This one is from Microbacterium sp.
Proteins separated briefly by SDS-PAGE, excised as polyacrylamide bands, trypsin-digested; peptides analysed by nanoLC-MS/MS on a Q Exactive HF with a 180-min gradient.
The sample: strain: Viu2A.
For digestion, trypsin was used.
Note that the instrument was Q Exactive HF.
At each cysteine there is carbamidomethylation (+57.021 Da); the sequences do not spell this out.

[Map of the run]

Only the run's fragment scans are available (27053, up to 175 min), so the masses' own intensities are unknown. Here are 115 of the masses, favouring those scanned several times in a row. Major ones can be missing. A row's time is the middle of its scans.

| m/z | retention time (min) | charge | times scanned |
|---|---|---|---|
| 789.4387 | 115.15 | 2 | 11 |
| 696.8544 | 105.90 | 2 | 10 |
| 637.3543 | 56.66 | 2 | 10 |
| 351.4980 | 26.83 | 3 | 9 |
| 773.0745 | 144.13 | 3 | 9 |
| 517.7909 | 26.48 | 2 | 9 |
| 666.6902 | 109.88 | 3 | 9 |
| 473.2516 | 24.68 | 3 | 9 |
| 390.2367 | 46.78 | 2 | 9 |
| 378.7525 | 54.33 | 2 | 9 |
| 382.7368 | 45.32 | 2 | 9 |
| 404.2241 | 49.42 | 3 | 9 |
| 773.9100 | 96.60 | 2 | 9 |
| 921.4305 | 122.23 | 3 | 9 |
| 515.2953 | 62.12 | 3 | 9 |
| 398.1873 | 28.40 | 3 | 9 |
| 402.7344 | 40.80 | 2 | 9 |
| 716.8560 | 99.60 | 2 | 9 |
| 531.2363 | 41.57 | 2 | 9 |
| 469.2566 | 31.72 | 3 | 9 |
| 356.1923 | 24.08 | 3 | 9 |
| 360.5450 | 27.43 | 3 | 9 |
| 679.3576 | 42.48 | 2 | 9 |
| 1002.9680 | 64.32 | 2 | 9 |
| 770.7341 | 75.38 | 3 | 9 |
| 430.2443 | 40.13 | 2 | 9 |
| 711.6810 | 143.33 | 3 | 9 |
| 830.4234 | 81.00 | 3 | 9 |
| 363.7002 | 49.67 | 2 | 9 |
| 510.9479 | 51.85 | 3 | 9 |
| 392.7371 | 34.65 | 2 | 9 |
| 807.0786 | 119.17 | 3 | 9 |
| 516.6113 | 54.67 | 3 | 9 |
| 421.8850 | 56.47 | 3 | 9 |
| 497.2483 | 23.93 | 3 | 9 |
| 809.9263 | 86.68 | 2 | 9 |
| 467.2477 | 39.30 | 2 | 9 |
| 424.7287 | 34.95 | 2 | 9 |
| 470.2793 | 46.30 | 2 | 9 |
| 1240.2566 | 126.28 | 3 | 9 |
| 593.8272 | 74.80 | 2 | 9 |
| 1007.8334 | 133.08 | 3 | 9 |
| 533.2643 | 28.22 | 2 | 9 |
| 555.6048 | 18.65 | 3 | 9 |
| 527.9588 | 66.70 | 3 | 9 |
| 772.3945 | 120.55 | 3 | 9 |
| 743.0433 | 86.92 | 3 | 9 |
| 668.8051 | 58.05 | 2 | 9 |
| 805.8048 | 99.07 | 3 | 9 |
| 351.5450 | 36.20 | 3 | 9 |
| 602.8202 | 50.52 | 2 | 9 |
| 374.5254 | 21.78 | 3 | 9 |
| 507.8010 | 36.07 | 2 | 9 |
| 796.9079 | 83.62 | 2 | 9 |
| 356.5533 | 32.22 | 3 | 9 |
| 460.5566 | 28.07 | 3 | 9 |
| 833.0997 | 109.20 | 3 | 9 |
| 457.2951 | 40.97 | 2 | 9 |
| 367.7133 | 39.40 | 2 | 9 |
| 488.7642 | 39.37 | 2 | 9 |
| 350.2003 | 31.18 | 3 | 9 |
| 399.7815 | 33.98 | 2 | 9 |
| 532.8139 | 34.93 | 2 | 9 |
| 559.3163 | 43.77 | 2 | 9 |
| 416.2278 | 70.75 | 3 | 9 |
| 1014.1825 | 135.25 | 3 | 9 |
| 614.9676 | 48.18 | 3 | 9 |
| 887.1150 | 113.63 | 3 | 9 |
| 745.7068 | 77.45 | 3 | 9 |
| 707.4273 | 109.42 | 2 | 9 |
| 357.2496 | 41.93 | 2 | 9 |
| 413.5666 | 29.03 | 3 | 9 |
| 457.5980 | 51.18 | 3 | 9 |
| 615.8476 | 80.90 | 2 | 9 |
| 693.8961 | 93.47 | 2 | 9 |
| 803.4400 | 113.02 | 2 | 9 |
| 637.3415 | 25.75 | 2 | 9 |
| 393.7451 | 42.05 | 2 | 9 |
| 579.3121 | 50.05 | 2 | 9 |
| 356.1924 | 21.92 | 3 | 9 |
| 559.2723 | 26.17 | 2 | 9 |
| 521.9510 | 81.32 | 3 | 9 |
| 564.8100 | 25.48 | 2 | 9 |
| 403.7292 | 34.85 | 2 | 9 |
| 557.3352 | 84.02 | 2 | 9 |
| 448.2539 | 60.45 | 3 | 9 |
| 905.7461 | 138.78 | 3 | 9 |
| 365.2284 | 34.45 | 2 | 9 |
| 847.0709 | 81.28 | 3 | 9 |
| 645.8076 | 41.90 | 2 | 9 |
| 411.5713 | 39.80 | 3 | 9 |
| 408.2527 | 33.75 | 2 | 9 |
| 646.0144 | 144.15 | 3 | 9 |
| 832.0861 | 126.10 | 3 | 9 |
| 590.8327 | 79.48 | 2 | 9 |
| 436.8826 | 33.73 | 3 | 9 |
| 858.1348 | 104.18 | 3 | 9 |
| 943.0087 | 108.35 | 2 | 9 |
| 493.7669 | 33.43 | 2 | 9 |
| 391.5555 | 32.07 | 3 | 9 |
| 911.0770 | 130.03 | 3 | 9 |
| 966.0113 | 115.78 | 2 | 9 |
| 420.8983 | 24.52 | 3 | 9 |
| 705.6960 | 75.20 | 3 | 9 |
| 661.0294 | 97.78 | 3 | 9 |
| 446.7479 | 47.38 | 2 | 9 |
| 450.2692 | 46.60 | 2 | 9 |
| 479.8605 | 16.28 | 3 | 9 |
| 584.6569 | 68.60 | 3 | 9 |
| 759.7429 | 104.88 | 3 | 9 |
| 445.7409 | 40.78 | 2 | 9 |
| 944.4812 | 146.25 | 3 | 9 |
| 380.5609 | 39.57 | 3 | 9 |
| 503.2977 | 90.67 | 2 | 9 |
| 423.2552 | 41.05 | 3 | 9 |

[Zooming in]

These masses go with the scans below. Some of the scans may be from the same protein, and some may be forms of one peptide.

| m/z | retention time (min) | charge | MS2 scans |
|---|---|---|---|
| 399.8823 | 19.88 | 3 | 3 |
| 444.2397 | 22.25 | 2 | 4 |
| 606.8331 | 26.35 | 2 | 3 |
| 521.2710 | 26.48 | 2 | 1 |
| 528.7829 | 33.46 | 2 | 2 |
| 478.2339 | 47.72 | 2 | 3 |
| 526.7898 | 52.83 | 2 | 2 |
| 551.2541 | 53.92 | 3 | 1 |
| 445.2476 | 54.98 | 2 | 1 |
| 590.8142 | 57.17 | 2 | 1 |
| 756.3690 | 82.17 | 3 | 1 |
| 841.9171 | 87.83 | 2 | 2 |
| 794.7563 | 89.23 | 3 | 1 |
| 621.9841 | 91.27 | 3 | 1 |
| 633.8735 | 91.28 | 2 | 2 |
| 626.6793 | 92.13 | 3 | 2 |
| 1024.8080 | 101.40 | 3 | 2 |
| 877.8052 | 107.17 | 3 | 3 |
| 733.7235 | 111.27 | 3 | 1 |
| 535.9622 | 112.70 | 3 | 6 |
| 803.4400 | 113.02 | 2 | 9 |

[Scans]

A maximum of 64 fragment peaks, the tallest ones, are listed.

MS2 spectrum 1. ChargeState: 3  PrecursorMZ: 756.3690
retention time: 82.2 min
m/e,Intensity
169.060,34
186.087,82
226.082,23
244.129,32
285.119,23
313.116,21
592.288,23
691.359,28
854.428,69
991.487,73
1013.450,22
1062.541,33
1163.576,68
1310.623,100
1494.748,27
Candidate peptides:
#1 ANGSGDVTAALFTAHYVETGSAK - probable, 90%
Identified fragments: {"b2-NH3+": 169.060, "b2+": 186.087, "b3-NH3+": 226.082, "int(TAA)": 244.129, "b4-NH3+": 313.116, "y6+": 592.288, "y7+": 691.359, "y8+": 854.428, "y9+": 991.487, "y10+": 1062.541, "y11+": 1163.576, "y12+": 1310.623, "y14+": 1494.748}

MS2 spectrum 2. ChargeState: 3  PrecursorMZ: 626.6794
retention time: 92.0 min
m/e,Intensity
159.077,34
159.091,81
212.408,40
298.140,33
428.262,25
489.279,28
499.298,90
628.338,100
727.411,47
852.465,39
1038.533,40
Candidate peptides:
#1 IERPAVGEWLVEAGVPR - probable, 90%
Identified fragments: {"Imm-W": 159.091, "y4+": 428.262, "y5+": 499.298, "y6+": 628.338, "y7+": 727.411, "b8+": 852.465, "b9+": 1038.533}

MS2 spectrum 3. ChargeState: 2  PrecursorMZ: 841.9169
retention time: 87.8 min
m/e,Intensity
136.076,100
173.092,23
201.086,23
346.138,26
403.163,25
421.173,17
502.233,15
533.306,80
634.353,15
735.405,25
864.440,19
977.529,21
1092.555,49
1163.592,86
Candidate peptides:
#1 EAYGVADLETTPFAAK - confident, 99%
Identified fragments: {"Imm-Y": 136.076, "a2+": 173.092, "b2+": 201.086, "b3-H2O+": 346.138, "b4-H2O+": 403.163, "b4+": 421.173, "b5-H2O+": 502.233, "y5+": 533.306, "y6+": 634.353, "y7+": 735.405, "y8+": 864.440, "y9+": 977.529, "y10+": 1092.555, "y11+": 1163.592}

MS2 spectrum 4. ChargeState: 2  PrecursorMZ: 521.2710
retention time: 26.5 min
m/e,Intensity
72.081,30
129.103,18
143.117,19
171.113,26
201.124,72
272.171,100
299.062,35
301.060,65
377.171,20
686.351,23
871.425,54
Candidate peptides:
#1 VAGAGPGLEDR - possible, 60%
Identified fragments: {"Imm-V": 72.081, "a2+": 143.117, "b2+": 171.113, "y6+": 686.351, "y9+": 871.425}

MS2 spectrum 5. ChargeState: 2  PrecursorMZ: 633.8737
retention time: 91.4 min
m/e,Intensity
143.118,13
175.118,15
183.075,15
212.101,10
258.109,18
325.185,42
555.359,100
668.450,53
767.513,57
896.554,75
Candidate peptides:
#1 EAGLEVIPAIVR - confident, 99%
Identified fragments: {"y1+": 175.118, "b2-H2O+": 183.075, "b3+": 258.109, "y5+": 555.359, "y6+": 668.450, "y7+": 767.513, "y8+": 896.554}

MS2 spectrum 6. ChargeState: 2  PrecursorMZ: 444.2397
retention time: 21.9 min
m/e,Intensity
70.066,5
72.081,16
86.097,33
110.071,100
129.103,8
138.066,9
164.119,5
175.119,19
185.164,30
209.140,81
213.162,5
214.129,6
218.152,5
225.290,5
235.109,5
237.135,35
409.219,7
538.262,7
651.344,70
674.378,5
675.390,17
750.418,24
Candidate peptides:
#1 HVIEAYR - confident, 99%
Identified fragments: {"Imm-V": 72.081, "Imm-L/I": 86.097, "Imm-H": 110.071, "y1+": 175.119, "int(VI-CO)": 185.164, "a2+": 209.140, "int(VI)": 213.162, "int(AY)": 235.109, "b2+": 237.135, "y3+": 409.219, "y4+": 538.262, "y5+": 651.344, "y6+": 750.418}

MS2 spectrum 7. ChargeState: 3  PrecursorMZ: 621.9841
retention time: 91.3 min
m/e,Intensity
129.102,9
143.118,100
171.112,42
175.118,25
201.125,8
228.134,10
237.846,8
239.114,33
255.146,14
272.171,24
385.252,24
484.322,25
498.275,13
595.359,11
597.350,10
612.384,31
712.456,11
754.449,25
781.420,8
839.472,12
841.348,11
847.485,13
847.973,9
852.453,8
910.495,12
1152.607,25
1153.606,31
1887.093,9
Candidate peptides:
#1 THFNPEDLAELVHSVR - probable, 90%
Identified fragments: {"y1+": 175.118, "b2+": 239.114, "y4+": 498.275, "y5+": 597.350, "y7+": 839.472, "b7+": 841.348}

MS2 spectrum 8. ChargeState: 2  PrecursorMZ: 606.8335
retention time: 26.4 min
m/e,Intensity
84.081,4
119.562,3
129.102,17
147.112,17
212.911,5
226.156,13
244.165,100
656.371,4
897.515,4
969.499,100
Candidate peptides:
#1 RVEITGPTDPK - probable, 90%
Identified fragments: {"Imm-K-NH3": 84.081, "y1-H2O+": 129.102, "y1+": 147.112, "y2-H2O+": 226.156, "y2+": 244.165, "b6+": 656.371, "b9+": 969.499}

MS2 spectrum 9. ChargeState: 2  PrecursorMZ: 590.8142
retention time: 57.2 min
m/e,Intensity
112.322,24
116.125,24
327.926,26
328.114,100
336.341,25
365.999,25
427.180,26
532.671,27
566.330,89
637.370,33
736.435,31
Candidate peptides:
#1 [Acetyl]-SDTVVAPPGAPK - probable, 90%
Identified fragments: {"b3-H2O+": 328.114, "b4-H2O+": 427.180, "y6+": 566.330, "y7+": 637.370, "y8+": 736.435}

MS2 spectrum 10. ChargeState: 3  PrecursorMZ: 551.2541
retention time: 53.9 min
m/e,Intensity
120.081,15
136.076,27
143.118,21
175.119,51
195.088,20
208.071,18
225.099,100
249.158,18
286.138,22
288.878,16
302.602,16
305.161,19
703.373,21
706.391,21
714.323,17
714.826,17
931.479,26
Candidate peptides:
#1 SHGDRYDDAAEIFR - possible, 60%
Identified fragments: {"Imm-F": 120.081, "Imm-Y": 136.076, "y1+": 175.119, "int(HG)": 195.088, "b2+": 225.099, "y2-NH3+": 305.161, "y6+": 706.391, "y12++": 714.323, "y12++ 13C": 714.826}

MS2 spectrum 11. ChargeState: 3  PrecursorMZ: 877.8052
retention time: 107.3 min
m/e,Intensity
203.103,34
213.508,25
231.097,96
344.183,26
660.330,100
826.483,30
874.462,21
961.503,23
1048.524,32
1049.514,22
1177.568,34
Candidate peptides:
#1 TELLAAARPGTLFIESSTIAVDEAR - probable, 90%
Identified fragments: {"a2+": 203.103, "b2+": 231.097, "b3+": 344.183, "y6+": 660.330, "b8+": 826.483, "y8+": 874.462, "y9+": 961.503, "y10+": 1048.524, "y11+": 1177.568}

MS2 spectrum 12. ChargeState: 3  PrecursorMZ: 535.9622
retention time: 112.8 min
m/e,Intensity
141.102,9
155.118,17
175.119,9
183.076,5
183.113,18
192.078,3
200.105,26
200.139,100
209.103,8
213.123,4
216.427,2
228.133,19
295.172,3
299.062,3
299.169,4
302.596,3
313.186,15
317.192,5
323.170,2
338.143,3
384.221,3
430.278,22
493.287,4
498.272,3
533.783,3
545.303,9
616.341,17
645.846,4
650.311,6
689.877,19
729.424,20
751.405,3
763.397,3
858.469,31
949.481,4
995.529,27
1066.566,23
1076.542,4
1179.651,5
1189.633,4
Candidate peptides:
#1 NIAQIAHEIADLAAR - confident, 99%
Identified fragments: {"y1+": 175.119, "int(AQ)": 200.105, "a2+": 200.139, "int(AH)": 209.103, "b2+": 228.133, "b3+": 299.169, "int(IAQ)": 313.186, "y3+": 317.192, "int(AHE)": 338.143, "y4+": 430.278, "y9++": 498.272, "y10++": 533.783, "y5+": 545.303, "y6+": 616.341, "y12-NH3++": 645.846, "y13++": 689.877, "y7+": 729.424, "y8+": 858.469, "y9+": 995.529, "y10+": 1066.566, "y11+": 1179.651}

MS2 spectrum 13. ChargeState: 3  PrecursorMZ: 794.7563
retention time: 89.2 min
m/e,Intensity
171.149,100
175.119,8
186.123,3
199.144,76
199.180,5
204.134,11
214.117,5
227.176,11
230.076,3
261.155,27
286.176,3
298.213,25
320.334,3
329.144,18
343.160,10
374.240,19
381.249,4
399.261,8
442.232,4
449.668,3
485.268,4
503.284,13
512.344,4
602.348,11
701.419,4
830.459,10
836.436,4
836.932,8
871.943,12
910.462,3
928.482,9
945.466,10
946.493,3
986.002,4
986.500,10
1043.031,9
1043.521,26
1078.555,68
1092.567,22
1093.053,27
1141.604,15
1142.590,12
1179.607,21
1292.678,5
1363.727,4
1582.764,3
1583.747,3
Candidate peptides:
#1 VVVNDLAGTTRDPVDEVVELGGK - confident, 99%
Identified fragments: {"a2+": 171.149, "y2-H2O+": 186.123, "b2+": 199.144, "y2+": 204.134, "int(VN)": 214.117, "int(ND)": 230.076, "y3+": 261.155, "b3+": 298.213, "int(VND)": 329.144, "int(NDL)": 343.160, "y4+": 374.240, "int(VNDL)": 442.232, "y5-H2O+": 485.268, "y5+": 503.284, "y6+": 602.348, "y7+": 701.419, "y8+": 830.459, "y16++": 836.436, "y16++ 13C": 836.932, "y17++": 871.943, "y18++": 928.482, "y19++": 986.002, "y20++": 1043.031, "y21++": 1092.567, "y11+": 1141.604}

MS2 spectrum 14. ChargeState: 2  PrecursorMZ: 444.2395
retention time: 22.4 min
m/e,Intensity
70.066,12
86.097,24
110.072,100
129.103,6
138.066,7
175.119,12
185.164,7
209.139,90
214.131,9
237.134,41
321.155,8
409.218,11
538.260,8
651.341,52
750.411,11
The same precursor as scan 6. Recurring here: scan 6's b2+, y1+, y3+, y4+, y5+ and y6+.
Candidate peptides:
#1 HVIEAYR - confident, 99%
Identified fragments: {"Imm-L/I": 86.097, "Imm-H": 110.072, "y1+": 175.119, "a2+": 209.139, "b2+": 237.134, "y2-NH3+": 321.155, "y3+": 409.218, "y4+": 538.260, "y5+": 651.341, "y6+": 750.411}

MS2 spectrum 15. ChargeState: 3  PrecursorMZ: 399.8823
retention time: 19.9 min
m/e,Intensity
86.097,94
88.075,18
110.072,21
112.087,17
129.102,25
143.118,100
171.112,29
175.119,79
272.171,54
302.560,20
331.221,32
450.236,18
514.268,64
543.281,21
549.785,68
Candidate peptides:
#1 VAGAGPGLEDRR - probable, 90%
Identified fragments: {"Imm-L/I": 86.097, "Imm-R-NH3": 112.087, "a2+": 143.118, "b2+": 171.112, "y1+": 175.119, "y2+": 331.221, "y8++": 450.236, "y10++": 514.268, "y11++": 549.785}

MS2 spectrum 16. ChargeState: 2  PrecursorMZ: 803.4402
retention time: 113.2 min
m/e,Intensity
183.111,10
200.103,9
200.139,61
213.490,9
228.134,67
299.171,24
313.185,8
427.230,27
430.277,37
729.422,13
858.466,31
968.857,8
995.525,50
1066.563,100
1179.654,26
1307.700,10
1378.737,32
The same neutral mass as scan 12, in a different charge state and at about the same time. Shared peaks include that scan's b2+, b3+, y4+, y7+, y8+, y9+, y10+ and y11+.
Candidate peptides:
#1 NIAQIAHEIADLAAR - confident, 99%
Identified fragments: {"int(AQ)": 200.103, "a2+": 200.139, "b2+": 228.134, "b3+": 299.171, "int(IAQ)": 313.185, "b4+": 427.230, "y4+": 430.277, "y7+": 729.422, "y8+": 858.466, "y9+": 995.525, "y10+": 1066.563, "y11+": 1179.654, "y12+": 1307.700, "y13+": 1378.737}

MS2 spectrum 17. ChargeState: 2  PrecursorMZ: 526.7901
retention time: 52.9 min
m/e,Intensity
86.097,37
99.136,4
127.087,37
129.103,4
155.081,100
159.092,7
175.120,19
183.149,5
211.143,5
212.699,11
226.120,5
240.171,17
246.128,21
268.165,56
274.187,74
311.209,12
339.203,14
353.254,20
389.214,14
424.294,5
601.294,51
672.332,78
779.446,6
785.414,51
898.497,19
Candidate peptides:
#1 GPLIAPDDVR - confident, 99%
Identified fragments: {"Imm-L/I": 86.097, "a2+": 127.087, "b2+": 155.081, "y1+": 175.120, "int(PL-CO)": 183.149, "int(PL)": 211.143, "a3+": 240.171, "b3+": 268.165, "y2+": 274.187, "y3+": 389.214, "y5+": 601.294, "y6+": 672.332, "y7+": 785.414, "y8+": 898.497}

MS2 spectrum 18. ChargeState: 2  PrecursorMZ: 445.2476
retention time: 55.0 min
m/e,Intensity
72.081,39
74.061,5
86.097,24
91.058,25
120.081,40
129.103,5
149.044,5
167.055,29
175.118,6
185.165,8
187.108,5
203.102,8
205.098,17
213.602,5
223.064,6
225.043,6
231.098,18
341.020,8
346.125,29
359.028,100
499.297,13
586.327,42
Candidate peptides:
#1 FGVSGPLGR - confident, 99%
Identified fragments: {"Imm-V": 72.081, "Imm-L/I": 86.097, "Imm-F": 120.081, "y1+": 175.118, "int(VS)": 187.108, "b2+": 205.098, "y5+": 499.297, "y6+": 586.327}

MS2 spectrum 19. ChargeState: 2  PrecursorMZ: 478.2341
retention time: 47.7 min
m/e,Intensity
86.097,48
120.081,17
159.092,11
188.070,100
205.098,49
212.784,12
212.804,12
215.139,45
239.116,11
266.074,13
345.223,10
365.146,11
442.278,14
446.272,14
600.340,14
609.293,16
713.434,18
Candidate peptides:
#1 THAEVAAAW - probable, 90%
Identified fragments: {"Imm-W": 159.092, "y1+": 205.098, "b2+": 239.116, "b6+": 609.293}

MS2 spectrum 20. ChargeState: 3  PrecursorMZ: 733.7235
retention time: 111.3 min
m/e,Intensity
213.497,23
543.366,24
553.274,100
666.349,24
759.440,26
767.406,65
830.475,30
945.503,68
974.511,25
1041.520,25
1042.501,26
Candidate peptides:
#1 EVALREEFPTFLTLGAYSR - possible, 60%
Identified fragments: {"y5+": 553.274, "y6+": 666.349, "y7+": 767.406, "b8+": 974.511}

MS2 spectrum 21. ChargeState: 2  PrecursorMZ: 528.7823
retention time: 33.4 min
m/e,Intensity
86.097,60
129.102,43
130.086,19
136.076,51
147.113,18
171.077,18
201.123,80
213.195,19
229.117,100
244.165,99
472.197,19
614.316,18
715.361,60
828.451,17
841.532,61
Candidate peptides:
#1 VEITGPTDPK - confident, 99%
Identified fragments: {"Imm-L/I": 86.097, "y1-H2O+": 129.102, "y1-NH3+": 130.086, "y1+": 147.113, "a2+": 201.123, "b2+": 229.117, "y2+": 244.165, "y6+": 614.316, "y7+": 715.361, "y8+": 828.451}

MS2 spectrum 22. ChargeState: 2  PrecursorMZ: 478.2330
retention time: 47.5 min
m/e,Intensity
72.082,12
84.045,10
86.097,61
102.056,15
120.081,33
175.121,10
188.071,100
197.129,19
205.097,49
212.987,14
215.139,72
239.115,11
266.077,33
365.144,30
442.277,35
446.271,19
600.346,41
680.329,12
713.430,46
Candidate peptides:
#1 THAEVAAAW - probable, 90%
Identified fragments: {"Imm-V": 72.082, "Imm-E-H2O": 84.045, "Imm-E": 102.056, "y1+": 205.097, "b2+": 239.115, "b7+": 680.329}

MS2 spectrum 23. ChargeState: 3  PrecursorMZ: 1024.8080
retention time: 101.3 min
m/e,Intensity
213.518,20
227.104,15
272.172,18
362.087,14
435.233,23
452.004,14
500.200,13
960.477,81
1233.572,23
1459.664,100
Candidate peptides:
#1 VYFGENSPEYSIVGAPEGSEPAEIDYPR - possible, 60%
Identified fragments: {"int(PE)": 227.104, "y2+": 272.172, "y3+": 435.233, "int(PEGSE)": 500.200, "y8+": 960.477, "y11+": 1233.572, "y13+": 1459.664}

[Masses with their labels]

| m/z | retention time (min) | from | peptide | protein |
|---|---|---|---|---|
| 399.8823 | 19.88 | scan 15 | VAGAGPGLEDRR | aceB |
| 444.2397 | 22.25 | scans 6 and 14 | HVIEAYR | 3-hydroxyisobutyrate dehydrogenase (A0A4Y4B6D2) |
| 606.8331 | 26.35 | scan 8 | RVEITGPTDPK | aceB |
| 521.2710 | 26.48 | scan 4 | VAGAGPGLEDR (uncertain) | aceB, if the peptide is right |
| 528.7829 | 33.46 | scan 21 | VEITGPTDPK | aceB |
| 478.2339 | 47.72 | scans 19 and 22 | THAEVAAAW | Uncharacterized protein (A0AAD3ZZA4) |
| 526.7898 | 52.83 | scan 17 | GPLIAPDDVR | pdxY |
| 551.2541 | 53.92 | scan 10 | SHGDRYDDAAEIFR (uncertain) | aceB, if the peptide is right |
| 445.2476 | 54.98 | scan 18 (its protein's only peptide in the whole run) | FGVSGPLGR | Epimerase (A0A4Y4B649) (rests on one peptide) |
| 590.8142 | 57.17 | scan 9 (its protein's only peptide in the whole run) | [Acetyl]-SDTVVAPPGAPK | APC family permease (A0AAD3X8S3) (rests on one peptide) |
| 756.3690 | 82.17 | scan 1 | ANGSGDVTAALFTAHYVETGSAK | pdxY |
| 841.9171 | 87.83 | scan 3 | EAYGVADLETTPFAAK | UPF0182 protein F6W70_05645 (A0AAD3ZZE3) |
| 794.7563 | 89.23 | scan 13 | VVVNDLAGTTRDPVDEVVELGGK | der |
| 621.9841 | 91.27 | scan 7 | THFNPEDLAELVHSVR | parB |
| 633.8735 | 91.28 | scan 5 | EAGLEVIPAIVR | parB |
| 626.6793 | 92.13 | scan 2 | IERPAVGEWLVEAGVPR | aroA |
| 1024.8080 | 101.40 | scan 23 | VYFGENSPEYSIVGAPEGSEPAEIDYPR (uncertain) | UPF0182 protein F6W70_05645 (A0AAD3ZZE3), if the peptide is right |
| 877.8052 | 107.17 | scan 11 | TELLAAARPGTLFIESSTIAVDEAR | 3-hydroxyisobutyrate dehydrogenase (A0A4Y4B6D2) |
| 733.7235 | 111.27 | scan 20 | EVALREEFPTFLTLGAYSR (uncertain) | aceB, if the peptide is right |
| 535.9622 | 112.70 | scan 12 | NIAQIAHEIADLAAR | Dihydrolipoamide acetyltransferase component of pyruvate dehydrogenase complex (A0A4Y4BAF7) |
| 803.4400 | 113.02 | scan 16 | NIAQIAHEIADLAAR | Dihydrolipoamide acetyltransferase component of pyruvate dehydrogenase complex (A0A4Y4BAF7) |

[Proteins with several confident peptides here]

- Scans 1 and 17: 2 peptides of pyridoxal kinase (pdxY, A0AAJ6ARE8, Microbacterium maritypicum). These scans cover residues 50-59 and 214-236 of its 283 residues.
- Scans 5 and 7: 2 peptides of Chromosome partitioning protein ParB (parB, A0A4Y4B4S4, Microbacterium maritypicum). These scans cover residues 77-92 and 124-135 of its 323 residues.
- Scans 6, 11 and 14: 2 peptides of 3-hydroxyisobutyrate dehydrogenase (MLI01_23000, A0A4Y4B6D2, Microbacterium maritypicum). These scans cover residues 76-107 of its 301 residues.
- Scans 8, 15 and 21: 3 peptides of Malate synthase A (aceB, A0ACD4B455, Microbacterium maritypicum). These scans cover residues 92-113 of its 551 residues. Scans 4, 10 and 20 may belong here too.